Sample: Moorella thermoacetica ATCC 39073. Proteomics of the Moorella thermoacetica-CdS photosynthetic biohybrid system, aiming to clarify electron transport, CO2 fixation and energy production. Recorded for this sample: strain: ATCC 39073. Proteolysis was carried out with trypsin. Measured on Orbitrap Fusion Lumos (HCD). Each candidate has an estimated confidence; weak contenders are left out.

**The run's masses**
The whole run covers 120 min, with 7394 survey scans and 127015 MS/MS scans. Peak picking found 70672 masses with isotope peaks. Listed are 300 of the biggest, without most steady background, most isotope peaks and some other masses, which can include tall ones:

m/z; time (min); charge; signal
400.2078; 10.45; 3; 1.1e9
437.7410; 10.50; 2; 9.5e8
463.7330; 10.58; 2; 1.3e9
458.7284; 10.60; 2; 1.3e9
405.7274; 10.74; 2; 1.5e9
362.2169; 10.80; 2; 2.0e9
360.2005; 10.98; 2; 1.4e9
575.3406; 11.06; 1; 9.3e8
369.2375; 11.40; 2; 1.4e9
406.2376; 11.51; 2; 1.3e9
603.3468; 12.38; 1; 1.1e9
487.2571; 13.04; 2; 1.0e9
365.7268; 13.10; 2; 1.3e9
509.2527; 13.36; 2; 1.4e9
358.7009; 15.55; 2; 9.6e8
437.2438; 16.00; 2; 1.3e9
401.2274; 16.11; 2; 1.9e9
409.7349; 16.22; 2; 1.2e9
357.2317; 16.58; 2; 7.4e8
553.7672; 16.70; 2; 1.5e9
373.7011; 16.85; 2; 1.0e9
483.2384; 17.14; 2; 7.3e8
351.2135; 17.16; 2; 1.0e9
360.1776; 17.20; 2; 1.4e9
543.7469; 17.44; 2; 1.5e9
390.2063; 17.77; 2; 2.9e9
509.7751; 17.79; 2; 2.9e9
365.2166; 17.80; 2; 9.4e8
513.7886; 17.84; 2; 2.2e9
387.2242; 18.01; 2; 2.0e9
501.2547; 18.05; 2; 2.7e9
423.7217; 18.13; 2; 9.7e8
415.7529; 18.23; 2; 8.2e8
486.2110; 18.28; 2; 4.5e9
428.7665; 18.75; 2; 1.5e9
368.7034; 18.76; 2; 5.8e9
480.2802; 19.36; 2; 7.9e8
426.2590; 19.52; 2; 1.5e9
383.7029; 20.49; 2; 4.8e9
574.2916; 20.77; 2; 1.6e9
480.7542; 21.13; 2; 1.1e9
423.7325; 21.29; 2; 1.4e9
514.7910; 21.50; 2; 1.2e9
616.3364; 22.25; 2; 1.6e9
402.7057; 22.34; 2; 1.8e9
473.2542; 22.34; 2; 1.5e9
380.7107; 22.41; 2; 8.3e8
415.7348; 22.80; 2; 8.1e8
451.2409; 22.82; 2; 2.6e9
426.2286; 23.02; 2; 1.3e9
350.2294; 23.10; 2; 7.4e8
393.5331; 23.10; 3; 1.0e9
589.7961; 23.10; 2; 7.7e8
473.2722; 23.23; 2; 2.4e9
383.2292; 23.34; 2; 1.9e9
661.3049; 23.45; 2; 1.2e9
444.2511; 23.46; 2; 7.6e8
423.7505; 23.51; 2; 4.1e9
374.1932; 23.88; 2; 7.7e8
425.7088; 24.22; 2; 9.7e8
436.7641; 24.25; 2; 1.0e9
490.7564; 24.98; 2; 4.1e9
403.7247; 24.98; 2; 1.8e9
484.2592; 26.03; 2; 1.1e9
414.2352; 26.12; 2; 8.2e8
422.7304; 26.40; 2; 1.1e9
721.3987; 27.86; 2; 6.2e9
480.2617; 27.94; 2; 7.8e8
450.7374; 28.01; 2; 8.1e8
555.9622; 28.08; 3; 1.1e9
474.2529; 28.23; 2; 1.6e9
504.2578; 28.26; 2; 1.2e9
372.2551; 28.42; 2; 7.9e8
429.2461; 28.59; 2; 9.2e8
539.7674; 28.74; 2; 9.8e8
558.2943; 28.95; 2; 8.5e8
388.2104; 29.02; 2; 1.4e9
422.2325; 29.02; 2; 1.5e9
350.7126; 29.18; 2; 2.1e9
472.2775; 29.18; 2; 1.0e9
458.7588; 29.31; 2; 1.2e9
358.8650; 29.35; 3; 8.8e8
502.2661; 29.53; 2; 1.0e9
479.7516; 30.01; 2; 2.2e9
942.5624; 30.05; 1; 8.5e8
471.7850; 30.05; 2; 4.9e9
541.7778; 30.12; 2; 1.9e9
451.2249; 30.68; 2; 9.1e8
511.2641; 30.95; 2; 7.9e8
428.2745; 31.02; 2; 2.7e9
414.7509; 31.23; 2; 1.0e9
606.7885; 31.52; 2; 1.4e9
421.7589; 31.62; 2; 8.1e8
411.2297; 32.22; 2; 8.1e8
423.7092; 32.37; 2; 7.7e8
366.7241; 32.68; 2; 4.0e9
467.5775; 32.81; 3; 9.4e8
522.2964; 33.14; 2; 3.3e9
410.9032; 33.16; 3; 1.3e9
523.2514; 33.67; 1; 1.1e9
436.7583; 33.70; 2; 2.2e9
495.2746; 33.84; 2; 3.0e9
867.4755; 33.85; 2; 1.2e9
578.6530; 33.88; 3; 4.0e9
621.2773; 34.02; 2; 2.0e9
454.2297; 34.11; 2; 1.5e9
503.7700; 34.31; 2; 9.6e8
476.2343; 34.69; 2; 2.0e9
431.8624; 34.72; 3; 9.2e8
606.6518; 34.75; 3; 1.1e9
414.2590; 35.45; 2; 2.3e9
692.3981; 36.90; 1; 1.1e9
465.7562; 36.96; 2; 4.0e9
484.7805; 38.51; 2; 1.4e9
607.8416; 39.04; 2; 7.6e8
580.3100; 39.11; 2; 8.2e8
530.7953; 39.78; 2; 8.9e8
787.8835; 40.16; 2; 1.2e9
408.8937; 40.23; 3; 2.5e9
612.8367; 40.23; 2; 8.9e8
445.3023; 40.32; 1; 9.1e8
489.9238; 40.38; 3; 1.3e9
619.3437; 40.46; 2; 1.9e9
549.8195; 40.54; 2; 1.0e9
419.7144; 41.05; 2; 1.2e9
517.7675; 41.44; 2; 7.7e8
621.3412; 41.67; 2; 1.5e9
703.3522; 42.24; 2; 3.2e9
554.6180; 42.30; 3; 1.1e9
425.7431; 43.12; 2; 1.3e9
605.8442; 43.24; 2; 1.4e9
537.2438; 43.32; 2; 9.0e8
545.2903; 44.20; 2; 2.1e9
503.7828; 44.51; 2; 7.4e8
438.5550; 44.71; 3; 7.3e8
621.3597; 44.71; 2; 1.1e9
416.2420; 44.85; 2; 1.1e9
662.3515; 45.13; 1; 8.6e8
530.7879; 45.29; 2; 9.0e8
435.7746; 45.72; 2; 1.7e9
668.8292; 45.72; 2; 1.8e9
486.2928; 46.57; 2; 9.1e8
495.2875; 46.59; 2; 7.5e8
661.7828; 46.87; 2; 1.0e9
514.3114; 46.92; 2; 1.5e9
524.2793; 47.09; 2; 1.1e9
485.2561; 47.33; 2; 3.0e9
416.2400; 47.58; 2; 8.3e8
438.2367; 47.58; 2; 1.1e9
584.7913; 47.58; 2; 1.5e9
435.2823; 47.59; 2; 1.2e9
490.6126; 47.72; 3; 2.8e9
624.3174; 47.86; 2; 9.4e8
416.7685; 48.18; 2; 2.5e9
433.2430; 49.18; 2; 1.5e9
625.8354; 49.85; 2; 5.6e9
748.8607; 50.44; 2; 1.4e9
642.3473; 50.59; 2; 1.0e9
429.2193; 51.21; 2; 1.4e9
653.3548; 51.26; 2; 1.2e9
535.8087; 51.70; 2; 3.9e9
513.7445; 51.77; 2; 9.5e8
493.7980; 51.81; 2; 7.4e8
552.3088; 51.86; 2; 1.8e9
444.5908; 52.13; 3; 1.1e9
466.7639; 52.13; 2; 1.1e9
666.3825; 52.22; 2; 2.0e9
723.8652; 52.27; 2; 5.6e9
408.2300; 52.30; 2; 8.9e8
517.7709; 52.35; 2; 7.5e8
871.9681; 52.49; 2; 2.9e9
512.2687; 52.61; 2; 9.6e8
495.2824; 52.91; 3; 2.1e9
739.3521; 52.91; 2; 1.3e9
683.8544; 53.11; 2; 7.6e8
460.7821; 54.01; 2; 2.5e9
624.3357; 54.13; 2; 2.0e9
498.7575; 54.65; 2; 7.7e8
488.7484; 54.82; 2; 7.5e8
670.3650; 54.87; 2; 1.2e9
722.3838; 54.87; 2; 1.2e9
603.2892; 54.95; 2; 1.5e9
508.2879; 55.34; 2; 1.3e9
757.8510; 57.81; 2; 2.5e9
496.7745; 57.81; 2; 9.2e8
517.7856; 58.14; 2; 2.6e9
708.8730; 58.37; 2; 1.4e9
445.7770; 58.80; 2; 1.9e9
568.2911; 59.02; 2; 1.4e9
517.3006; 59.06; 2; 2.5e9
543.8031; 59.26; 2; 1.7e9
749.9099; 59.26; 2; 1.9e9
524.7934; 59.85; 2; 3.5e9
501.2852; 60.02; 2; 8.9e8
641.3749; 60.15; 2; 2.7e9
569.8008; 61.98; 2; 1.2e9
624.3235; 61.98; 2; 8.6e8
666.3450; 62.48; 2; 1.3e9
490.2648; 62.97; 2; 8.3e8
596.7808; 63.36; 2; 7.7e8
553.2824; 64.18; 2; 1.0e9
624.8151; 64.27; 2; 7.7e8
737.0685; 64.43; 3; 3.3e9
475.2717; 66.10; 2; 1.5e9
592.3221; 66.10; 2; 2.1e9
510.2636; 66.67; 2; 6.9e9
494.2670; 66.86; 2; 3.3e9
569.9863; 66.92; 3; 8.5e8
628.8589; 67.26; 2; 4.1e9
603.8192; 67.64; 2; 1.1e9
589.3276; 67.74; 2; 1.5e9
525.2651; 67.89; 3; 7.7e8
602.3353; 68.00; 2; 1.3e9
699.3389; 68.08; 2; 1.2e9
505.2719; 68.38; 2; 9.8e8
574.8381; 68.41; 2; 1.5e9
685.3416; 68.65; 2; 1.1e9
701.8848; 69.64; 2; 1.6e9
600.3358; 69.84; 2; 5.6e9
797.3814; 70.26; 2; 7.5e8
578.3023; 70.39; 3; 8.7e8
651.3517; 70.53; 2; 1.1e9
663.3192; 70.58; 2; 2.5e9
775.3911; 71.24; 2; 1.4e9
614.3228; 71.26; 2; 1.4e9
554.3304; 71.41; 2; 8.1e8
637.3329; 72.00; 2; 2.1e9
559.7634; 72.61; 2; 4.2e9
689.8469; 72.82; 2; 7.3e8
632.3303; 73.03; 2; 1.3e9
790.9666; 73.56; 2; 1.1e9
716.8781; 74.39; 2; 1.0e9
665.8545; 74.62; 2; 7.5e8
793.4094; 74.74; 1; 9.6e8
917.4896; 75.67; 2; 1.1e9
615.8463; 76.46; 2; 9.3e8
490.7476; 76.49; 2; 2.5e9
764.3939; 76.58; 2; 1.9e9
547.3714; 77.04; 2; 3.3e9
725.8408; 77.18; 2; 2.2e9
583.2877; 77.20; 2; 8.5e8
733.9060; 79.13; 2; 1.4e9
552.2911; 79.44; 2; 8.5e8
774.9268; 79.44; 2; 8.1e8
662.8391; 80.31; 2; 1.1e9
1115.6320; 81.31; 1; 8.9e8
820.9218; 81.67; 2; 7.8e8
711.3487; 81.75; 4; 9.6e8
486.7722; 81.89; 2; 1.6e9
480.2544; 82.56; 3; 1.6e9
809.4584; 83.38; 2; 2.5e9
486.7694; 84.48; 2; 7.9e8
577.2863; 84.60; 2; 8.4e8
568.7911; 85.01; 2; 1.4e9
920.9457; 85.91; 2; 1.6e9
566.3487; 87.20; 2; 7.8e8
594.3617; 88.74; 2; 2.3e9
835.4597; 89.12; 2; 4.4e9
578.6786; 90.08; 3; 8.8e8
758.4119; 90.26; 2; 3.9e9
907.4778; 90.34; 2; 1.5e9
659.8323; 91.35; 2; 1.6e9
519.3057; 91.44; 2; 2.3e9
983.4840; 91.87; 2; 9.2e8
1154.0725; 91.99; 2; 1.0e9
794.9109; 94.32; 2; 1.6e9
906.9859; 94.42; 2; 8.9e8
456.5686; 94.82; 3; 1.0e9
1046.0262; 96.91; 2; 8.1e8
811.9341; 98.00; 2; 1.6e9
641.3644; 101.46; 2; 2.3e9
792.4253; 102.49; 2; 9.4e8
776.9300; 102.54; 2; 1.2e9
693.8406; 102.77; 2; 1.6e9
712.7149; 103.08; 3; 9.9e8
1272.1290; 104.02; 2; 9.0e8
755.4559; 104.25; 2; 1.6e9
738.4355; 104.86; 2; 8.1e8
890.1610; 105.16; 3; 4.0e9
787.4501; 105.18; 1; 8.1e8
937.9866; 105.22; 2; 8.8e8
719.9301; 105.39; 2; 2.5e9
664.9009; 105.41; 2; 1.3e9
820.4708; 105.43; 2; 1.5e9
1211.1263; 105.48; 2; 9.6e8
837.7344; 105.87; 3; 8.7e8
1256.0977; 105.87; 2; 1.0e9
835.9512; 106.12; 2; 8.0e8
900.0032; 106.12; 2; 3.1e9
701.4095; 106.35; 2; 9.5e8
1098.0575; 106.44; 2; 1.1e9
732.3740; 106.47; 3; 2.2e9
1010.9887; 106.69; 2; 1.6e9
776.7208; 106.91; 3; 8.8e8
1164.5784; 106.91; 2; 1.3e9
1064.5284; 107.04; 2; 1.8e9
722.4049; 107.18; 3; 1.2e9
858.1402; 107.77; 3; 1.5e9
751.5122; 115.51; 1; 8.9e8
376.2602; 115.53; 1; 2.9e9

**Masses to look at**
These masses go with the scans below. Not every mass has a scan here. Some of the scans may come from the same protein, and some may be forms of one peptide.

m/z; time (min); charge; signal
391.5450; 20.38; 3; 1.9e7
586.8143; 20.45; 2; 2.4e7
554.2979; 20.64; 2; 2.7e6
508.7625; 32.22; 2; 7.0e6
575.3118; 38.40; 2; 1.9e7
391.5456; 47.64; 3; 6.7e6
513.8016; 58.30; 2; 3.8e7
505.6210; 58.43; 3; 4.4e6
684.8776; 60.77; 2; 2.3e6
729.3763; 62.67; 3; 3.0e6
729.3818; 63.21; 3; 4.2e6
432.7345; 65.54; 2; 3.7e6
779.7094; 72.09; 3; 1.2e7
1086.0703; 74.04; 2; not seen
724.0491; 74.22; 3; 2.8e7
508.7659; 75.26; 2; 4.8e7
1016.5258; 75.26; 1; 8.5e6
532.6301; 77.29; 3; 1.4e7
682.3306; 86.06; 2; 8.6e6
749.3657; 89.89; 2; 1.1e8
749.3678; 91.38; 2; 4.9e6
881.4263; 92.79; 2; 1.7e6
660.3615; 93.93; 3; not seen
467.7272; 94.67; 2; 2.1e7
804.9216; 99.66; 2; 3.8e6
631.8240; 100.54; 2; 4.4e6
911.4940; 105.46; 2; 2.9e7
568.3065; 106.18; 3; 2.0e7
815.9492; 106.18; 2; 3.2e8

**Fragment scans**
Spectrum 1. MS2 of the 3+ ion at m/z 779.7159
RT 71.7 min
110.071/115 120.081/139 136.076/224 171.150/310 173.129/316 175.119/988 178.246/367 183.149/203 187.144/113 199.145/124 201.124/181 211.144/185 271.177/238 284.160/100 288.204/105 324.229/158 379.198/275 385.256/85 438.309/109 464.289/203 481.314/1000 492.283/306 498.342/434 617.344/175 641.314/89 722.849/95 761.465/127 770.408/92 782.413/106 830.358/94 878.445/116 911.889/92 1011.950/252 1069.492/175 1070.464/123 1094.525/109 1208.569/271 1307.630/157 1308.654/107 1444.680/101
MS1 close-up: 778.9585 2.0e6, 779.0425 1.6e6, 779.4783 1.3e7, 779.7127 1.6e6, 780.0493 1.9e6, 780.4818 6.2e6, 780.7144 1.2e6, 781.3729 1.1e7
Peptide: VTTIEYWHVNSENFGGQTVR
Estimated confidence: high
Source protein: Carbohydrate ABC transporter substrate-binding protein, CUT1 family (Moth_1484, Q2RIE5)
Peak identities: 175.119 y1 +R, 617.344 y6, 878.445 y8 +NF, 1094.525 y10 +SE, 1208.569 y11 +N, 1307.630 y12 +V, 1444.680 y13 +H, 722.849 y13²⁺, 201.124 b2 +VT, 284.160 b3-H2O, 173.129 a2, 110.071 imm H, 120.081 imm F, 136.076 imm Y

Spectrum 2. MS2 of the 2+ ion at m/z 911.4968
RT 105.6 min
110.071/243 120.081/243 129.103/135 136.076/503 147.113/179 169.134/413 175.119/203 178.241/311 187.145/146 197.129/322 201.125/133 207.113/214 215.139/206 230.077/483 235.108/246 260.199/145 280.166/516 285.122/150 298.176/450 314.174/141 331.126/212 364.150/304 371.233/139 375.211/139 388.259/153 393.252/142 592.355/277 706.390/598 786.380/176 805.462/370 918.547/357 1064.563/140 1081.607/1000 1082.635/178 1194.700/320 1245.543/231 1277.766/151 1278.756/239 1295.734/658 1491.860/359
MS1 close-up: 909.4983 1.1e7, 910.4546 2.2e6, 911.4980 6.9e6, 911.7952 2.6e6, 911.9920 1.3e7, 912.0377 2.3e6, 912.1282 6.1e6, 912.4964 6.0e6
Peptide: DNTPVTIYLVNGFQLK
Estimated confidence: high
Source protein: RNA-binding protein Hfq (hfq, Q2RJF9)
Peak identities: 147.113 y1 +K, 260.199 y2 +L, 388.259 y3 +Q, 592.355 y5 +GF, 706.390 y6 +N, 805.462 y7 +V, 918.547 y8 +L, 1081.607 y9 +Y, 1194.700 y10 +I, 1295.734 y11 +T, 1491.860 y13 +PV, 230.077 b2 +DN, 331.126 b3 +T, 129.103 y1-H2O, 371.233 y3-NH3, 1064.563 y9-NH3, 169.134 internal-PV-CO, 187.145 internal-TI-CO, 197.129 internal-PV, 201.125 internal-VT, 215.139 internal-TI, 280.166 internal-TPV-H2O, 298.176 internal-TPV, 120.081 imm F, 136.076 imm Y

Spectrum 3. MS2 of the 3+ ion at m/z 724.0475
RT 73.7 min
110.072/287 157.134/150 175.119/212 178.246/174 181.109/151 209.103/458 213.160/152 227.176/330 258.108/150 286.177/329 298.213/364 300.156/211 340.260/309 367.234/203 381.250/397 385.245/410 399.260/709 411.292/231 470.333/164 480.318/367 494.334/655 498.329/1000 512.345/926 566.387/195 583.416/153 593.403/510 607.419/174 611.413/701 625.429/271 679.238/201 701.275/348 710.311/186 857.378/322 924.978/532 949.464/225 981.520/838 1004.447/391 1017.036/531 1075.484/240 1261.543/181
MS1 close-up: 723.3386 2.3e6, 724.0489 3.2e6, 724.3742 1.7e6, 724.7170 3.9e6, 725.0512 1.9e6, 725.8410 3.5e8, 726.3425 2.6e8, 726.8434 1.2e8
Peptide: HAISTIMPFRPVNLMAESR
Estimated confidence: low
Source protein: RNA-binding protein Hfq (hfq, Q2RJF9), if the peptide is right
Peak identities: 175.119 y1 +R, 924.978 y16²⁺, 981.520 y17²⁺ +I, 1017.036 y18²⁺ +A, 209.103 b2 +HA, 181.109 a2, 110.072 imm H
Looks chimeric with: LADAAFFYQEDR, 2+, precursor 723.34. Ions: 300.156 b3, 710.311 y5, 857.378 y6, 1004.447 y7, 1075.484 y8, 1261.543 y10

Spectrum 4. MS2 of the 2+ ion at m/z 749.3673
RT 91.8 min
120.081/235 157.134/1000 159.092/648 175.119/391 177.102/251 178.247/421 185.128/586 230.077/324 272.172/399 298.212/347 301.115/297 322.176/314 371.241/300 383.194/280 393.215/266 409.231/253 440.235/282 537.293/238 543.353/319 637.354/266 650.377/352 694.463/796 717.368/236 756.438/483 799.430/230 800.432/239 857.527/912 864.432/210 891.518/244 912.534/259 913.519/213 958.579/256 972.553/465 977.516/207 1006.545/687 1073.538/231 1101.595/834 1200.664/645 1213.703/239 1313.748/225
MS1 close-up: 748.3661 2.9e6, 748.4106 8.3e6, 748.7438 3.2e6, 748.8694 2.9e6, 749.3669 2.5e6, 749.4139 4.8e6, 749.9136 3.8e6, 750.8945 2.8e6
Peptide: GFDNFTVVLDADGK
Estimated confidence: low
Source protein: RNA-binding protein Hfq (hfq, Q2RJF9), if the peptide is right
Peak identities: 717.368 y7, 799.430 y8-NH3, 177.102 a2, 120.081 imm F
Looks chimeric with: AIIVEDYPLLPVR, 2+, precursor 749.44. Ions: 175.119 y1, 185.128 b2, 298.212 b3, 371.241 y3, 694.463 y6, 857.527 y7, 972.553 y8, 1101.595 y9, 1200.664 y10, 1313.748 y11

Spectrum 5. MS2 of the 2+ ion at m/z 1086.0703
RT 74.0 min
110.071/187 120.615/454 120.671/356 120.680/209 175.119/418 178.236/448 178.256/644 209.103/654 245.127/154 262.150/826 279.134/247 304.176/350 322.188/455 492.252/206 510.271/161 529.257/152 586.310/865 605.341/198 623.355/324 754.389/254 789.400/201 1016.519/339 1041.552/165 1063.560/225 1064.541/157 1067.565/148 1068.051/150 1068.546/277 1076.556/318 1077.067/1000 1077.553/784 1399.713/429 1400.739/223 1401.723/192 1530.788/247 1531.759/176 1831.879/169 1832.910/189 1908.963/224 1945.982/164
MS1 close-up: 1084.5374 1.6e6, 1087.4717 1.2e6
Peptide: HAISTIMPFRPVNLMAESR with an M+1 precursor
Estimated confidence: high
Source protein: RNA-binding protein Hfq (hfq, Q2RJF9)
Peak identities: 175.119 y1 +R, 262.150 y2 +S, 1016.519 y9, 209.103 b2 +HA, 322.188 b3 +I, 510.271 b5 +ST, 623.355 b6 +I, 754.389 b7 +M, 1908.963 b17, 245.127 y2-NH3, 1399.713 y12-NH3, 304.176 b3-H2O, 492.252 b5-H2O, 605.341 b6-H2O, 1076.556 parent-H2O²⁺, 110.071 imm H, 1077.067 parent-H2O²⁺ M+1

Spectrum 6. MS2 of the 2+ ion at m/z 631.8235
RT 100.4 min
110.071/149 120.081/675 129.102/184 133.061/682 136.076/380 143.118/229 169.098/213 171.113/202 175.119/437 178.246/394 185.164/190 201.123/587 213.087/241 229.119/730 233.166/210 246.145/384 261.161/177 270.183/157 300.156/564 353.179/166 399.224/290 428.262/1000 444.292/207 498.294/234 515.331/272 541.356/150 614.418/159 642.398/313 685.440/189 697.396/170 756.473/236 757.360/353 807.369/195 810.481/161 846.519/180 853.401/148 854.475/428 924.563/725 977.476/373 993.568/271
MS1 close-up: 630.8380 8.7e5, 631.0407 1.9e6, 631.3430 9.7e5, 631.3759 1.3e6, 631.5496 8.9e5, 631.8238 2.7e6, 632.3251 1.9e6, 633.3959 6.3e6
Peptide: TQGNLQDLFLN
Estimated confidence: moderate
Source protein: RNA-binding protein Hfq (hfq, Q2RJF9), if the peptide is right
Peak identities: 133.061 y1 +N, 246.145 y2 +L, 757.360 b7, 229.119 y2-NH3, 213.087 b2-NH3, 853.401 b8-NH3, 120.081 imm F

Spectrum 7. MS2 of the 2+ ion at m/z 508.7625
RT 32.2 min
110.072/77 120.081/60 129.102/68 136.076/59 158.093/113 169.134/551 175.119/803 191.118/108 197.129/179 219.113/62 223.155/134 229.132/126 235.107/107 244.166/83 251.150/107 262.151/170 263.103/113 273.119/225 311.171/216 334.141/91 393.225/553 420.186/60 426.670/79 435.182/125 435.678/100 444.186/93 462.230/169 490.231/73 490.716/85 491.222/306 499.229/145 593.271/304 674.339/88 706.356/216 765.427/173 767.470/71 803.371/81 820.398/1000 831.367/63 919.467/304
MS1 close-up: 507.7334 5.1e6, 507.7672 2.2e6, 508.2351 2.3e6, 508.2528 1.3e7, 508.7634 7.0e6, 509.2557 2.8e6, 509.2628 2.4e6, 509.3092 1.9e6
Peptide: PVNLMAESR
Estimated confidence: very high
Source protein: RNA-binding protein Hfq (hfq, Q2RJF9)
Peak identities: 175.119 y1 +R, 262.151 y2 +S, 462.230 y4 +AE, 593.271 y5 +M, 706.356 y6 +L, 820.398 y7 +N, 919.467 y8 +V, 197.129 b2 +PV, 311.171 b3 +N, 158.093 y1-NH3, 803.371 y7-NH3, 169.134 a2

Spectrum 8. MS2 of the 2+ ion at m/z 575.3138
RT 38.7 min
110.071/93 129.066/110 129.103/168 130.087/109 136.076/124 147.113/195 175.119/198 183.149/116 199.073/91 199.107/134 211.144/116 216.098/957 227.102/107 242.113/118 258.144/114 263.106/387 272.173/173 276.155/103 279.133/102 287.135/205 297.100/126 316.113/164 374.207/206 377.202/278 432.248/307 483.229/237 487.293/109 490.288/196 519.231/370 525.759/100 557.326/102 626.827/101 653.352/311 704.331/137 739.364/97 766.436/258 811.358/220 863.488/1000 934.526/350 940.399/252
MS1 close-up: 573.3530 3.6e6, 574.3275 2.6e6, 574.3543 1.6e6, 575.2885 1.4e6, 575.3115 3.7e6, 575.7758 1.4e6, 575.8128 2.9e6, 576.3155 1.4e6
Peptide: TNAPLYITEK
Estimated confidence: very high
Source protein: BFN domain-containing protein (Moth_1111, Q2RJG4)
Peak identities: 147.113 y1 +K, 276.155 y2 +E, 377.202 y3 +T, 490.288 y4 +I, 653.352 y5 +Y, 766.436 y6 +L, 863.488 y7 +P, 432.248 y7²⁺, 934.526 y8 +A, 216.098 b2 +TN, 287.135 b3 +A, 129.103 y1-H2O, 130.087 y1-NH3, 258.144 y2-H2O, 199.073 b2-NH3, 183.149 internal-PL-CO, 211.144 internal-PL, 374.207 internal-PLY, 487.293 internal-PLYI, 136.076 imm Y

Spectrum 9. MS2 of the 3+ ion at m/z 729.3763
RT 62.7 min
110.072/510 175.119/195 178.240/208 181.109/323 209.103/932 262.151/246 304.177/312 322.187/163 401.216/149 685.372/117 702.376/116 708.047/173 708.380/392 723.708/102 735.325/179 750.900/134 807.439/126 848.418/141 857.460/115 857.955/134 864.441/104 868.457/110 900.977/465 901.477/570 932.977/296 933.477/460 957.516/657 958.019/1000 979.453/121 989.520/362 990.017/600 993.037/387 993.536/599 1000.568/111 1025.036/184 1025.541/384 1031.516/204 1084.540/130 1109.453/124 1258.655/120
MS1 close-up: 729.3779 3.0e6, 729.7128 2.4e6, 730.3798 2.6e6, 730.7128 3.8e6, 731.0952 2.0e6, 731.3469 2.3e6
Peptide: HAISTIM(+15.99)PFRPVNLMAESR
Estimated confidence: low
Next best: HAISTIMPFRPVNLM(+15.99)AESR (low)
Localization is not certain.
Source protein: RNA-binding protein Hfq (hfq, Q2RJF9)
Peak identities (first sequence): 175.119 y1 +R, 262.151 y2 +S, 932.977 y16²⁺, 989.520 y17²⁺ +I, 1025.036 y18²⁺ +A, 209.103 b2 +HA, 322.187 b3 +I, 900.977 y16-CH4SO²⁺, 957.516 y17-CH4SO²⁺, 993.037 y18-CH4SO²⁺, 304.177 b3-H2O, 181.109 a2, 708.047 parent-CH4SO³⁺, 723.708 parent-NH3³⁺, 110.072 imm H, 708.380 parent-CH4SO³⁺ M+1, 901.477 y16-CH4SO²⁺ M+1, 933.477 y16²⁺ M+1, 958.019 y17-CH4SO²⁺ M+1, 990.017 y17²⁺ M+1, 993.536 y18-CH4SO²⁺ M+1, 1025.541 y18²⁺ M+1

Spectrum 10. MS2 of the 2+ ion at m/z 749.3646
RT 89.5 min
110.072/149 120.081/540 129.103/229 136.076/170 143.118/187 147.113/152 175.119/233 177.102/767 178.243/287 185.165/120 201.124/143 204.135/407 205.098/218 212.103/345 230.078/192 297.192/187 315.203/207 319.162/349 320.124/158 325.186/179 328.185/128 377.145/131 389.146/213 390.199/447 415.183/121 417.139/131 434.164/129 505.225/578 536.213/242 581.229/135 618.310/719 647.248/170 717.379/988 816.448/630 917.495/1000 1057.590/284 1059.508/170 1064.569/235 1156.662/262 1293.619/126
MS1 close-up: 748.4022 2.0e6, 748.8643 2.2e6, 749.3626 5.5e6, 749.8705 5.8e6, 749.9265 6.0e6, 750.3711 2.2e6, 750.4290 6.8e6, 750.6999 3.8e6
Peptide: GFDNFTVVLDADGK
Estimated confidence: very high
Source protein: RNA-binding protein Hfq (hfq, Q2RJF9)
Peak identities: 147.113 y1 +K, 204.135 y2 +G, 319.162 y3 +D, 390.199 y4 +A, 505.225 y5 +D, 618.310 y6 +L, 717.379 y7 +V, 816.448 y8 +V, 917.495 y9 +T, 1064.569 y10 +F, 205.098 b2 +GF, 320.124 b3 +D, 434.164 b4 +N, 581.229 b5 +F, 129.103 y1-H2O, 417.139 b4-NH3, 177.102 a2, 201.124 internal-TV, 230.078 internal-DN, 328.185 internal-VLD, 377.145 internal-FDN, 415.183 internal-LDAD, 120.081 imm F

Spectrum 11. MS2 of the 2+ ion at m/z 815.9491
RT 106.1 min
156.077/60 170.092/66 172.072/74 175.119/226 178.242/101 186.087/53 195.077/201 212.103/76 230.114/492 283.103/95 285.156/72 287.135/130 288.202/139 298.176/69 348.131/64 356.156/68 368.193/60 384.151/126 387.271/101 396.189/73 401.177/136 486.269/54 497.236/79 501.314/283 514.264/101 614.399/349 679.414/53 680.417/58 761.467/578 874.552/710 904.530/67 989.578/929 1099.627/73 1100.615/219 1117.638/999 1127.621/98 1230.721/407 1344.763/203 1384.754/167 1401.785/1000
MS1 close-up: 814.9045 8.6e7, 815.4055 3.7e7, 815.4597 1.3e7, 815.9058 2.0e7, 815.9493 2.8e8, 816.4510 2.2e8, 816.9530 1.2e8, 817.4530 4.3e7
Peptide: TQGNLQDLFLNVLR
Estimated confidence: very high
Source protein: RNA-binding protein Hfq (hfq, Q2RJF9)
Peak identities: 175.119 y1 +R, 288.202 y2 +L, 387.271 y3 +V, 501.314 y4 +N, 614.399 y5 +L, 761.467 y6 +F, 874.552 y7 +L, 989.578 y8 +D, 1117.638 y9 +Q, 1230.721 y10 +L, 1344.763 y11 +N, 1401.785 y12 +G, 230.114 b2 +TQ, 287.135 b3 +G, 401.177 b4 +N, 514.264 b5 +L, 1099.627 y9-H2O, 1100.615 y9-NH3, 1384.754 y12-NH3, 212.103 b2-H2O, 384.151 b4-NH3, 497.236 b5-NH3, 486.269 a5, 172.072 internal-GN, 186.087 internal-QG, 285.156 internal-GNL

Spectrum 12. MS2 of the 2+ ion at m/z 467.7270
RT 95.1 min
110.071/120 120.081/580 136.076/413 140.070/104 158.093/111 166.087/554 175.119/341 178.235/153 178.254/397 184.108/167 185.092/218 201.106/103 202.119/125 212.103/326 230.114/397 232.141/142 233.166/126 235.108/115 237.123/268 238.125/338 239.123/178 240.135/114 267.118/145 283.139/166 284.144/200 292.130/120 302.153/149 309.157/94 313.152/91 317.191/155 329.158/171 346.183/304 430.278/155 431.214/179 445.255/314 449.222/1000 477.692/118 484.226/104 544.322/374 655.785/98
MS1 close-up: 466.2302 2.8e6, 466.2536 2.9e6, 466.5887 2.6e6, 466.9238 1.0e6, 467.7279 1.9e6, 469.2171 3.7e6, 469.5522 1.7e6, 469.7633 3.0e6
Peptide: none found

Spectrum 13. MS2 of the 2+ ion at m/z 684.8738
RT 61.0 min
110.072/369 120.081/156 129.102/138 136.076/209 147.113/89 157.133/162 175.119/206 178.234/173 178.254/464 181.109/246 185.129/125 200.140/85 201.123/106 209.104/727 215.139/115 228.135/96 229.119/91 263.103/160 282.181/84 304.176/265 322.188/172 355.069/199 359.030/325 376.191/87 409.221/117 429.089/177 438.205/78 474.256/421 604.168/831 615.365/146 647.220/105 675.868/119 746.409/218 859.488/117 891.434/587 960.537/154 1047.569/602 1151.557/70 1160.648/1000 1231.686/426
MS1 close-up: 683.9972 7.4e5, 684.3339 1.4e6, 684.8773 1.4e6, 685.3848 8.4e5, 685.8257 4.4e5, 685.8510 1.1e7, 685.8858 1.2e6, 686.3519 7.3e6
Peptide: HAISTIMPFRPV
Estimated confidence: very high
Source protein: RNA-binding protein Hfq (hfq, Q2RJF9)
Peak identities: 215.139 y2 +PV, 615.365 y5 +PFR, 746.409 y6 +M, 859.488 y7 +I, 960.537 y8 +T, 1047.569 y9 +S, 1160.648 y10 +I, 1231.686 y11 +A, 209.104 b2 +HA, 322.188 b3 +I, 409.221 b4 +S, 304.176 b3-H2O, 181.109 a2, 675.868 parent-H2O²⁺, 157.133 internal-AI-CO, 185.129 internal-AI, 201.123 internal-IS, 110.072 imm H, 120.081 imm F

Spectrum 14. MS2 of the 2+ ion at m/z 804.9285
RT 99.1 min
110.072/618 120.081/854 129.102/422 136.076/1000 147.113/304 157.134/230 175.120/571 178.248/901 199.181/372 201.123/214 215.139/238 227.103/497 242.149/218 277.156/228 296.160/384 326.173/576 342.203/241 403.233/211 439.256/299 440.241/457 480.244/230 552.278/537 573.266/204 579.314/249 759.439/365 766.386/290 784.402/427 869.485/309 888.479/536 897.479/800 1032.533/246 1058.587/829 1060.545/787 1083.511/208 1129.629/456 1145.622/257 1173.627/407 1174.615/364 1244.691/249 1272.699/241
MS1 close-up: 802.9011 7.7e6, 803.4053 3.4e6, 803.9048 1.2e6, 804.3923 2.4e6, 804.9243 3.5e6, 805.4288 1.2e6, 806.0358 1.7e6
Peptide: RDNTPVTIYLVNGF
Estimated confidence: moderate
Source protein: RNA-binding protein Hfq (hfq, Q2RJF9), if the peptide is right
Peak identities: 784.402 b7, 897.479 b8 +I, 1060.545 b9 +Y, 1173.627 b10 +L, 1272.699 b11 +V, 766.386 b7-H2O, 440.241 b8-H2O²⁺, 869.485 a8, 120.081 imm F, 136.076 imm Y

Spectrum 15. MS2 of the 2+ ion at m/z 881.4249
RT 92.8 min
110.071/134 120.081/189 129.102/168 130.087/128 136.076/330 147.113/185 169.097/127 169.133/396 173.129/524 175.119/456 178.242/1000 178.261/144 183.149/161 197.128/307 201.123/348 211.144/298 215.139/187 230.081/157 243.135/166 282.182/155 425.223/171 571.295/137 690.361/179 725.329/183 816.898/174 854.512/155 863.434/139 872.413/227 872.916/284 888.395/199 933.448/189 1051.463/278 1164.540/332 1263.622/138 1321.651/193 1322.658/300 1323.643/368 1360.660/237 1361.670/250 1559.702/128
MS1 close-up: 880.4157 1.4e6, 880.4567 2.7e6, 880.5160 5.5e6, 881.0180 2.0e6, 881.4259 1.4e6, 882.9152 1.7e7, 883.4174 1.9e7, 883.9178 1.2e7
Peptide: SISNPVLYYNADMFK
Estimated confidence: high
Source protein: Carbohydrate ABC transporter substrate-binding protein, CUT1 family (Moth_1484, Q2RIE5)
Peak identities: 147.113 y1 +K, 425.223 y3 +MF, 725.329 y6 +NAD, 888.395 y7 +Y, 1051.463 y8 +Y, 1164.540 y9 +L, 1360.660 y11 +PV, 201.123 b2 +SI, 129.102 y1-H2O, 130.087 y1-NH3, 173.129 a2, 872.916 parent-NH3²⁺, 120.081 imm F, 136.076 imm Y, 1361.670 y11 M+1

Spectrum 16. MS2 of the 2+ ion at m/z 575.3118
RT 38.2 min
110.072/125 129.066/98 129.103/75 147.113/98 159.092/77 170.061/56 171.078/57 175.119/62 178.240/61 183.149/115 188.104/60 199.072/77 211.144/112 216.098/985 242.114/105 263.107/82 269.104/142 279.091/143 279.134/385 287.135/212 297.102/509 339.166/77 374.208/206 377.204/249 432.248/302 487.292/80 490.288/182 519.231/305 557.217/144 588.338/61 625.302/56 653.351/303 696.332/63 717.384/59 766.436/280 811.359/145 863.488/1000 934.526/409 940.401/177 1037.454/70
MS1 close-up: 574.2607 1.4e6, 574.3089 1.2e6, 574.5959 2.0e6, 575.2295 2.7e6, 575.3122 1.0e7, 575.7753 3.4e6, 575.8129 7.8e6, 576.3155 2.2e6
The same precursor as scan 8 and at about the same time. The peaks in common include scan 8's y1, y3, y4, y5, y6, y7, y7²⁺ and y8.
Peptide: TNAPLYITEK
Estimated confidence: very high
Source protein: BFN domain-containing protein (Moth_1111, Q2RJG4)
Peak identities: 147.113 y1 +K, 377.204 y3 +TE, 490.288 y4 +I, 653.351 y5 +Y, 766.436 y6 +L, 863.488 y7 +P, 432.248 y7²⁺, 934.526 y8 +A, 216.098 b2 +TN, 287.135 b3 +A, 129.103 y1-H2O, 199.072 b2-NH3, 188.104 a2, 374.208 internal-PLY, 487.292 internal-PLYI, 588.338 internal-PLYIT, 717.384 internal-PLYITE
Looks chimeric with: LPEDATFSDR, 2+, precursor 575.77. Ions: 175.119 y1, 211.144 b2, 696.332 y6, 811.359 y7, 940.401 y8, 1037.454 y9

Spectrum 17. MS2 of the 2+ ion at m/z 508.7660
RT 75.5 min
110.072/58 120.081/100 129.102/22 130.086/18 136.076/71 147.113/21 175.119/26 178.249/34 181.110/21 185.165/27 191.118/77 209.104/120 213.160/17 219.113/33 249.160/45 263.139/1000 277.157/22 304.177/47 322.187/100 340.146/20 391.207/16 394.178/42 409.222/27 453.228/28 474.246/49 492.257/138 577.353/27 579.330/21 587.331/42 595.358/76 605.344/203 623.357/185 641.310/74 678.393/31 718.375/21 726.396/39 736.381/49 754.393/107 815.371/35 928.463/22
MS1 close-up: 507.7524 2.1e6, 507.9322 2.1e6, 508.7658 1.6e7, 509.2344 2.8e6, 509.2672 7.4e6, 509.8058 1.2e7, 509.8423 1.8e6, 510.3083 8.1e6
Relative to scan 13, this peptide measures about 352.22 Da lighter. Shared peaks include scan 13's b2, b3 and b4.
Peptide: HAISTIMPF
Estimated confidence: very high
Source protein: RNA-binding protein Hfq (hfq, Q2RJF9)
Peak identities: 263.139 y2 +PF, 394.178 y3 +M, 209.104 b2 +HA, 322.187 b3 +I, 409.222 b4 +S, 623.357 b6 +TI, 754.393 b7 +M, 304.177 b3-H2O, 391.207 b4-H2O, 492.257 b5-H2O, 605.344 b6-H2O, 736.381 b7-H2O, 181.110 a2, 595.358 a6, 726.396 a7, 110.072 imm H, 120.081 imm F

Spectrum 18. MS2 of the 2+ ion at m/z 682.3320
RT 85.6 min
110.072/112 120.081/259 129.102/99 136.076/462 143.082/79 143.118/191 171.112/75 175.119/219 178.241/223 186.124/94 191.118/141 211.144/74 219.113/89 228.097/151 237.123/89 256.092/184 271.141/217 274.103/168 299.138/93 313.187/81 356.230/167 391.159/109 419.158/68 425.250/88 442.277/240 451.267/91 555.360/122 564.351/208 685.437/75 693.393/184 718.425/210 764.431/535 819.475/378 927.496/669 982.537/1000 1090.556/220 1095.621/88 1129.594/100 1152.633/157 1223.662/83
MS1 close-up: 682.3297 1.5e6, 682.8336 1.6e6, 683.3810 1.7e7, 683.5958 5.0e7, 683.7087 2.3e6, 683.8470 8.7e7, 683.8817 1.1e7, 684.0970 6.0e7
Peptide: DGTYYAELYLR
Estimated confidence: very high
Source protein: BFN domain-containing protein (Moth_1111, Q2RJG4)
Peak identities: 175.119 y1 +R, 451.267 y3 +YL, 564.351 y4 +L, 693.393 y5 +E, 764.431 y6 +A, 927.496 y7 +Y, 1090.556 y8 +Y, 274.103 b3 +DGT, 256.092 b3-H2O, 419.158 b4-H2O, 136.076 imm Y

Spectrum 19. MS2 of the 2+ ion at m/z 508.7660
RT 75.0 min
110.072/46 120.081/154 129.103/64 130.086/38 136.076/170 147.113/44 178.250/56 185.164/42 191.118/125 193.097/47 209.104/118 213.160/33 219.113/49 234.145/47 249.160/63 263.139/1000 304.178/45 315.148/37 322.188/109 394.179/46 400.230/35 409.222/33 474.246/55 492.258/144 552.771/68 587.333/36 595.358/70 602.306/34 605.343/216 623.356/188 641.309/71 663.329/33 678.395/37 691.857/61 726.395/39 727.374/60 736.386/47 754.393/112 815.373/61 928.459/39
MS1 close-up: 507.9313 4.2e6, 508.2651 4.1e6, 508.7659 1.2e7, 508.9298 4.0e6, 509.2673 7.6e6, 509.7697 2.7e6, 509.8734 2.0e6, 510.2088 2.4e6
Same precursor as scan 17. The peaks in common include scan 17's b2, b3, b4, b6, b7, y2 and y3.
Peptide: HAISTIMPF
Estimated confidence: very high
Source protein: RNA-binding protein Hfq (hfq, Q2RJF9)
Peak identities: 263.139 y2 +PF, 394.179 y3 +M, 209.104 b2 +HA, 322.188 b3 +I, 409.222 b4 +S, 623.356 b6 +TI, 754.393 b7 +M, 304.178 b3-H2O, 492.258 b5-H2O, 605.343 b6-H2O, 736.386 b7-H2O, 595.358 a6, 726.395 a7, 110.072 imm H, 120.081 imm F

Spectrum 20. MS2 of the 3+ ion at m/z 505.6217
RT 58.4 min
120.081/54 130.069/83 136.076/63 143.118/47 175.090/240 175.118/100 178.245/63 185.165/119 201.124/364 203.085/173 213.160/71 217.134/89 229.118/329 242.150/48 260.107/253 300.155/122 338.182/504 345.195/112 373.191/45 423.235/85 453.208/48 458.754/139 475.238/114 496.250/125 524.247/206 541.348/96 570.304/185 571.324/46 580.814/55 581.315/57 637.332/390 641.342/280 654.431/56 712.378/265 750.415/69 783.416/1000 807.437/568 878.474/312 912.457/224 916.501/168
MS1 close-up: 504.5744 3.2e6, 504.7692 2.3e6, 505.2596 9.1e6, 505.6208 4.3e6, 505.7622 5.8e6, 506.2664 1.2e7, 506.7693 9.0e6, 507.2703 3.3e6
Peptide: VLAAPFPTFGNKPR
Estimated confidence: high
Source protein: Carbohydrate ABC transporter substrate-binding protein, CUT1 family (Moth_1484, Q2RIE5)
Peak identities: 175.118 y1 +R, 571.324 y5, 916.501 y8 +PTF, 458.754 y8²⁺, 580.814 y10²⁺ +PF, 213.160 b2 +VL, 185.165 a2, 120.081 imm F, 581.315 y10²⁺ M+1
Looks chimeric with: MAGLLADYR, 2+, precursor 505.26. Ions: 203.085 b2, 260.107 b3, 338.182 y2, 373.191 b4, 453.208 y3, 524.247 y4, 637.332 y5, 750.415 y6, 807.437 y7, 878.474 y8

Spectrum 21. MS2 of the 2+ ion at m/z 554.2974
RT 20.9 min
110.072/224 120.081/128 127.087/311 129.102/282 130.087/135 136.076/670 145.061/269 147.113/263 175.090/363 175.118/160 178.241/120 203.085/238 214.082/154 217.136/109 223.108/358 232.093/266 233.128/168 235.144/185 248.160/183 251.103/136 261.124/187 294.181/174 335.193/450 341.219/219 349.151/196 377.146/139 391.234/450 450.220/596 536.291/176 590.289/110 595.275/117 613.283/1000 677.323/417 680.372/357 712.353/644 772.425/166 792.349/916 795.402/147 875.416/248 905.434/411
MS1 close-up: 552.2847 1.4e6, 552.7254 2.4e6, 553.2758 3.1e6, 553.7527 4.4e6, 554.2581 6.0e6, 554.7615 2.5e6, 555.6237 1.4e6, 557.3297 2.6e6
Peptide: AAGLDPQNPPK
Estimated confidence: high
Source protein: Carbohydrate ABC transporter substrate-binding protein, CUT1 family (Moth_1484, Q2RIE5)
Peak identities: 147.113 y1 +K, 341.219 y3 +PP, 680.372 y6 +PQN, 795.402 y7 +D, 129.102 y1-H2O, 130.087 y1-NH3

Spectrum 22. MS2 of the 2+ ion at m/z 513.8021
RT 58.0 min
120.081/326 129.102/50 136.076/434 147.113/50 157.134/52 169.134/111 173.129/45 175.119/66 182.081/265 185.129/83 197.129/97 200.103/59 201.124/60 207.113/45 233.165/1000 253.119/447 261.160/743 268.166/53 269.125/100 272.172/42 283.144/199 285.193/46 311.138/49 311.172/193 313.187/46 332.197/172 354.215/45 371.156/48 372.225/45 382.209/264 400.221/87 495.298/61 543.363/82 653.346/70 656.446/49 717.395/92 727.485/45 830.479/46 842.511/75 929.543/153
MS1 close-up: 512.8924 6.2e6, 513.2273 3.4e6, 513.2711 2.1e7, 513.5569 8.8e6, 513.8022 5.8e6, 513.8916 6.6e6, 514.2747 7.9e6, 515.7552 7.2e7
Peptide: PSDAIALALR
Estimated confidence: high
Source protein: BFN domain-containing protein (Moth_1111, Q2RJG4)
Peak identities: 175.119 y1 +R, 543.363 y5, 656.446 y6 +I, 727.485 y7 +A, 842.511 y8 +D, 929.543 y9 +S, 371.156 b4

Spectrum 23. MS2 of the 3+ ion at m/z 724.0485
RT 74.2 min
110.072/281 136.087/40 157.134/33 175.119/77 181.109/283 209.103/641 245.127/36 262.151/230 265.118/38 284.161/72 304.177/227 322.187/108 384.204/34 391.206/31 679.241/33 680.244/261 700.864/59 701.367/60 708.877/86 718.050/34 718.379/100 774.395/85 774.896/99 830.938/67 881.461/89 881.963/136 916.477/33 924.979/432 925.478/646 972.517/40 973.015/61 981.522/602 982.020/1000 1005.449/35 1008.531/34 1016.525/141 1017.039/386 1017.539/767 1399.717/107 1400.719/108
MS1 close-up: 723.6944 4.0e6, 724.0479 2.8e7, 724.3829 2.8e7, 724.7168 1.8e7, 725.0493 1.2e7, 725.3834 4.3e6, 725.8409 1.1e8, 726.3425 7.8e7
Relative to scan 13, this peptide measures about 801.39 Da heavier. Shared peaks include scan 13's b2 and b3. Shifted by that mass: scan 13's y2 to 1016.525 (y9 here).
Peptide: HAISTIMPFRPVNLMAESR
Estimated confidence: very high
Source protein: RNA-binding protein Hfq (hfq, Q2RJF9)
Peak identities: 175.119 y1 +R, 262.151 y2 +S, 1016.525 y9, 708.877 y12²⁺ +PFR, 774.395 y13²⁺ +M, 830.938 y14²⁺ +I, 881.461 y15²⁺ +T, 924.979 y16²⁺ +S, 981.522 y17²⁺ +I, 1017.039 y18²⁺ +A, 209.103 b2 +HA, 322.187 b3 +I, 245.127 y2-NH3, 1399.717 y12-NH3, 972.517 y17-H2O²⁺, 973.015 y17-NH3²⁺, 1008.531 y18-NH3²⁺, 304.177 b3-H2O, 391.206 b4-H2O, 881.963 b16-NH3²⁺, 181.109 a2, 718.050 parent-H2O³⁺, 718.379 parent-NH3³⁺, 110.072 imm H, 774.896 y13²⁺ M+1, 925.478 y16²⁺ M+1, 982.020 y17²⁺ M+1, 1017.539 y18²⁺ M+1, 1400.719 y12-NH3 M+1

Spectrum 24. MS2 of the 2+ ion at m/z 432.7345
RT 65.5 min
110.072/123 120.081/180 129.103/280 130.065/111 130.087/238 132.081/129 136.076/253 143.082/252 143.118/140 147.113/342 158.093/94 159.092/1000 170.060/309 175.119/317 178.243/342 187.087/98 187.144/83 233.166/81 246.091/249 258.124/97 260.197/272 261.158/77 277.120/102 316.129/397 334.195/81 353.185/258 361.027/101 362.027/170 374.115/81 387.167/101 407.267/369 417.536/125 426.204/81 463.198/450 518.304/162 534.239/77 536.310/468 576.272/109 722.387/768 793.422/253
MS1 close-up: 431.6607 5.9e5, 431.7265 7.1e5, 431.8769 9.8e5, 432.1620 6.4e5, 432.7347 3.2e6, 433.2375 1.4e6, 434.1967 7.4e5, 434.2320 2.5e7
Peptide: AAWEFIK
Estimated confidence: very high
Source protein: Carbohydrate ABC transporter substrate-binding protein, CUT1 family (Moth_1484, Q2RIE5)
Peak identities: 147.113 y1 +K, 260.197 y2 +I, 407.267 y3 +F, 536.310 y4 +E, 722.387 y5 +W, 793.422 y6 +A, 143.082 b2 +AA, 129.103 y1-H2O, 130.087 y1-NH3, 353.185 y5-NH3²⁺, 233.166 internal-FI-CO, 258.124 internal-AW, 261.158 internal-FI, 277.120 internal-EF, 316.129 internal-WE, 387.167 internal-AWE, 463.198 internal-WEF, 534.239 internal-AWEF, 120.081 imm F, 159.092 imm W

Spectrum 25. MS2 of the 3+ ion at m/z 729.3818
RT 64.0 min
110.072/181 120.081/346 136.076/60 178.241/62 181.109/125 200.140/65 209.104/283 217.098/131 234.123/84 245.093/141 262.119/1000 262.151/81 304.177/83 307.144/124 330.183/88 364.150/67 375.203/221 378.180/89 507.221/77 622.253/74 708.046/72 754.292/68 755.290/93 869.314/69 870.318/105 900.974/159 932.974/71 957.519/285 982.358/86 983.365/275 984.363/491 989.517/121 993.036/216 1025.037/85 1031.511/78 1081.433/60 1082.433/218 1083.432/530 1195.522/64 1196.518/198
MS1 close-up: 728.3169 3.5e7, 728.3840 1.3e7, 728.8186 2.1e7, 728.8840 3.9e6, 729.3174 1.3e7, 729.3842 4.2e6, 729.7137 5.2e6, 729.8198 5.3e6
Peptide: HAISTIMPFRPVNLM(+15.99)AESR
Estimated confidence: very low
Next best: HAISTIM(+15.99)PFRPVNLMAESR (very low)
Localization is not certain.
Source protein: RNA-binding protein Hfq (hfq, Q2RJF9), if the peptide is right
Peak identities (first sequence): 262.151 y2 +SR, 932.974 y16²⁺, 989.517 y17²⁺ +I, 1025.037 y18²⁺ +A, 209.104 b2 +HA, 900.974 y16-CH4SO²⁺, 957.519 y17-CH4SO²⁺, 993.036 y18-CH4SO²⁺, 304.177 b3-H2O, 181.109 a2, 708.046 parent-CH4SO³⁺, 110.072 imm H, 120.081 imm F
Looks chimeric with: FNIVNDMDEAC(+57.02)K, 2+, precursor 728.32. Ions: 262.119 b2, 307.144 y2, 375.203 b3, 378.180 y3, 507.221 y4, 622.253 y5, 982.358 y8, 1081.433 y9

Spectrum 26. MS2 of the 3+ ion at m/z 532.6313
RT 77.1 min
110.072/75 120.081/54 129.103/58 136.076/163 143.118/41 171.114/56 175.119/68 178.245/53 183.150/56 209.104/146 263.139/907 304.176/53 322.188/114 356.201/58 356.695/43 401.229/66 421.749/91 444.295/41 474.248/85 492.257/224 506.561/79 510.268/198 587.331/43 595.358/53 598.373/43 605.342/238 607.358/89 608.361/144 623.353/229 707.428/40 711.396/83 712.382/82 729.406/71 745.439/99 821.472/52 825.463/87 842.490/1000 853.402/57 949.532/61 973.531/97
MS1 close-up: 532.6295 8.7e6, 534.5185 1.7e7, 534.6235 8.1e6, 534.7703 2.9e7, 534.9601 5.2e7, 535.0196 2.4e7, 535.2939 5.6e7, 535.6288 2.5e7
Against scan 13, this peptide measures about 227.14 Da heavier. Recurring here: that scan's b2 and b3. Moved by the same mass: that scan's y5 to 842.490 (y7 here), y6 to 973.531 (y8 here).
Peptide: HAISTIMPFRPVNL
Estimated confidence: very high
Source protein: RNA-binding protein Hfq (hfq, Q2RJF9)
Peak identities: 598.373 y5, 745.439 y6 +F, 842.490 y7 +P, 421.749 y7²⁺, 973.531 y8 +M, 209.104 b2 +HA, 322.188 b3 +I, 510.268 b5 +ST, 623.353 b6 +I, 825.463 y7-NH3, 304.176 b3-H2O, 492.257 b5-H2O, 605.342 b6-H2O, 595.358 a6, 401.229 internal-PFR, 711.396 internal-PFRPVN, 110.072 imm H, 120.081 imm F

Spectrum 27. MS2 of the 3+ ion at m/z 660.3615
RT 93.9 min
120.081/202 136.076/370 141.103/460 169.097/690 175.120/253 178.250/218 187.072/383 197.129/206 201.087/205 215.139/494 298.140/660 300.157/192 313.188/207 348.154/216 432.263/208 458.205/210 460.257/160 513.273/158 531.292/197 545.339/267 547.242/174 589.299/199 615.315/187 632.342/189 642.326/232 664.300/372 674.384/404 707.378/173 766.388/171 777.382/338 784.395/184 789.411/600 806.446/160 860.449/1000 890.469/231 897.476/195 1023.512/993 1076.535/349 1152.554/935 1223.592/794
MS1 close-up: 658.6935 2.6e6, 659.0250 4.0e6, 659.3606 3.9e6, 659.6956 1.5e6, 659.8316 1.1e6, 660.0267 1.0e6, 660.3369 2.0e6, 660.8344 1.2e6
Peptide: unassigned

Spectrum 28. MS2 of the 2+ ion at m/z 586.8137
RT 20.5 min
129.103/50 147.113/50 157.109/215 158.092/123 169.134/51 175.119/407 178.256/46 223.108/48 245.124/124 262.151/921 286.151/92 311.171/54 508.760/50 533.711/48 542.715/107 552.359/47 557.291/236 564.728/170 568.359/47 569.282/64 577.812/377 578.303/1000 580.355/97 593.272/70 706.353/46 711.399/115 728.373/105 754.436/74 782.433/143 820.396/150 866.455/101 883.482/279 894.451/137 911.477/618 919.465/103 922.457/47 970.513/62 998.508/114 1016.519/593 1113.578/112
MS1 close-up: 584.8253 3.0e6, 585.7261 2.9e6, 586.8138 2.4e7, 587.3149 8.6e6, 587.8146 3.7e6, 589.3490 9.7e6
Compared with scan 7, the neutral mass is about 156.10 Da heavier. Recurring here: that scan's y1, y2, y5, y6, y7 and y8.
Peptide: RPVNLMAESR
Estimated confidence: very high
Source protein: RNA-binding protein Hfq (hfq, Q2RJF9)
Peak identities: 175.119 y1 +R, 262.151 y2 +S, 593.272 y5 +MAE, 706.353 y6 +L, 820.396 y7 +N, 919.465 y8 +V, 1016.519 y9 +P, 508.760 y9²⁺, 580.355 b5, 711.399 b6 +M, 782.433 b7 +A, 911.477 b8 +E, 998.508 b9 +S, 157.109 y1-H2O, 158.092 y1-NH3, 245.124 y2-NH3, 894.451 b8-NH3, 552.359 a5, 754.436 a7, 883.482 a8, 970.513 a9, 577.812 parent-H2O²⁺, 578.303 parent-NH3²⁺, 311.171 internal-PVN

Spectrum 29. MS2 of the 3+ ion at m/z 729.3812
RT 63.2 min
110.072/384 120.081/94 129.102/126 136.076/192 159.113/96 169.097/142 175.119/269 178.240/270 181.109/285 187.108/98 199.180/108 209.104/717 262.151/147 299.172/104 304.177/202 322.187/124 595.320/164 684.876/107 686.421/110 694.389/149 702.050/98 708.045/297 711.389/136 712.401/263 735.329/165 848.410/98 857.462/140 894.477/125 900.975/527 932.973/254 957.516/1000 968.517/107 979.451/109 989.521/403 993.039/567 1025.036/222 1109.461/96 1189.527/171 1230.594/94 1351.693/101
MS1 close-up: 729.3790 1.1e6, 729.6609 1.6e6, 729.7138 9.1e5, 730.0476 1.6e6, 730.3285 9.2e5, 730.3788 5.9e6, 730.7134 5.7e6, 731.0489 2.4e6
Peptide: HAISTIM(+15.99)PFRPVNLMAESR
Estimated confidence: low
Next best: HAISTIMPFRPVNLM(+15.99)AESR (low)
Localization is not certain.
Source protein: RNA-binding protein Hfq (hfq, Q2RJF9)
Peak identities (first sequence): 175.119 y1 +R, 262.151 y2 +S, 932.973 y16²⁺, 989.521 y17²⁺ +I, 1025.036 y18²⁺ +A, 209.104 b2 +HA, 322.187 b3 +I, 900.975 y16-CH4SO²⁺, 957.516 y17-CH4SO²⁺, 993.039 y18-CH4SO²⁺, 304.177 b3-H2O, 181.109 a2, 708.045 parent-CH4SO³⁺, 110.072 imm H, 120.081 imm F

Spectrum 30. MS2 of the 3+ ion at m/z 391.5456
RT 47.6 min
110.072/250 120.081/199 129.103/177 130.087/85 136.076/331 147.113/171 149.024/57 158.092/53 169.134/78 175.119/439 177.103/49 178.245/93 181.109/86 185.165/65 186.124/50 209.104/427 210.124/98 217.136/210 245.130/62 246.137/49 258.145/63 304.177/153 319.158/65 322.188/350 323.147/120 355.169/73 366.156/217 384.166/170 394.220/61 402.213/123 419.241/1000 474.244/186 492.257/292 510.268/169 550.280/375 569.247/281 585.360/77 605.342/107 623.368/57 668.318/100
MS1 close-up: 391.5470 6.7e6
Against scan 17, this peptide measures about 156.10 Da heavier. Recurring here: scan 17's b2 and b3. Moved by the same mass: scan 17's y2 to 419.241 (y3 here), y3 to 550.280 (y4 here).
Peptide: HAISTIMPFR
Estimated confidence: very high
Source protein: RNA-binding protein Hfq (hfq, Q2RJF9)
Peak identities: 175.119 y1 +R, 419.241 y3 +PF, 210.124 y3²⁺, 550.280 y4 +M, 209.104 b2 +HA, 322.188 b3 +I, 510.268 b5 +ST, 158.092 y1-NH3, 402.213 y3-NH3, 304.177 b3-H2O, 492.257 b5-H2O, 605.342 b6-H2O, 181.109 a2, 217.136 internal-IM-CO, 245.130 internal-IM, 110.072 imm H, 120.081 imm F

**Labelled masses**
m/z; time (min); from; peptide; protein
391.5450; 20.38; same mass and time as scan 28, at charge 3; RPVNLMAESR; hfq
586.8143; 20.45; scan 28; RPVNLMAESR; hfq
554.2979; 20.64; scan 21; AAGLDPQNPPK; Carbohydrate ABC transporter substrate-binding protein, CUT1 family (Q2RIE5)
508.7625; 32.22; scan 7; PVNLMAESR; hfq
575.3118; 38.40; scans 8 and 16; TNAPLYITEK; BFN domain-containing protein (Q2RJG4)
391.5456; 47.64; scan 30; HAISTIMPFR; hfq
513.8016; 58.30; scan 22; PSDAIALALR; BFN domain-containing protein (Q2RJG4)
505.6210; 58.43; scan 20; VLAAPFPTFGNKPR; Carbohydrate ABC transporter substrate-binding protein, CUT1 family (Q2RIE5)
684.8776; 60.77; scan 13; HAISTIMPFRPV; hfq
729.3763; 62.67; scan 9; HAISTIM(+15.99)PFRPVNLMAESR (site uncertain); hfq
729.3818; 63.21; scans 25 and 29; HAISTIM(+15.99)PFRPVNLMAESR (site uncertain); hfq
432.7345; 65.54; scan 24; AAWEFIK; Carbohydrate ABC transporter substrate-binding protein, CUT1 family (Q2RIE5)
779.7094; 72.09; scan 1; VTTIEYWHVNSENFGGQTVR; Carbohydrate ABC transporter substrate-binding protein, CUT1 family (Q2RIE5)
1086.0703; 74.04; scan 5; HAISTIMPFRPVNLMAESR with an M+1 precursor; hfq
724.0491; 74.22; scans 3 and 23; HAISTIMPFRPVNLMAESR; hfq
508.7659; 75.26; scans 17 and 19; HAISTIMPF; hfq
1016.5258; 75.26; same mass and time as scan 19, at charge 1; HAISTIMPF; hfq
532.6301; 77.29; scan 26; HAISTIMPFRPVNL; hfq
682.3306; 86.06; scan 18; DGTYYAELYLR; BFN domain-containing protein (Q2RJG4)
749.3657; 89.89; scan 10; GFDNFTVVLDADGK; hfq
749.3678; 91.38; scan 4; GFDNFTVVLDADGK (uncertain); hfq, if the peptide is right
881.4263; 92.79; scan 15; SISNPVLYYNADMFK; Carbohydrate ABC transporter substrate-binding protein, CUT1 family (Q2RIE5)
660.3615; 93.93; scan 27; no label; -
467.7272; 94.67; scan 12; no label; -
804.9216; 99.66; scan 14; RDNTPVTIYLVNGF (uncertain); hfq, if the peptide is right
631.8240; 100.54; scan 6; TQGNLQDLFLN (uncertain); hfq, if the peptide is right
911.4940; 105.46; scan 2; DNTPVTIYLVNGFQLK; hfq
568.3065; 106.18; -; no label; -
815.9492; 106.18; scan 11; TQGNLQDLFLNVLR; hfq

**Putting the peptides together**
- Scans 1, 15, 20, 21 and 24: 5 peptides of Carbohydrate ABC transporter substrate-binding protein, CUT1 family (Moth_1484, Q2RIE5). These scans cover residues 45-64, 164-189, 304-317 and 338-344 of its 444 residues.
- Scans 2, 5, 7, 9, 10, 11, 13, 17, 19, 23, 26, 28, 29 and 30: 10 peptides of RNA-binding protein Hfq (hfq, Q2RJF9). These scans cover residues 4-17, 19-34, 39-52 and 59-77 of its 84 residues. Scans 3, 4, 6, 14 and 25 may belong here too.
- Scans 8, 16, 18 and 22: 3 peptides of BFN domain-containing protein (Moth_1111, Q2RJG4). These scans cover residues 82-92 and 104-123 of its 160 residues.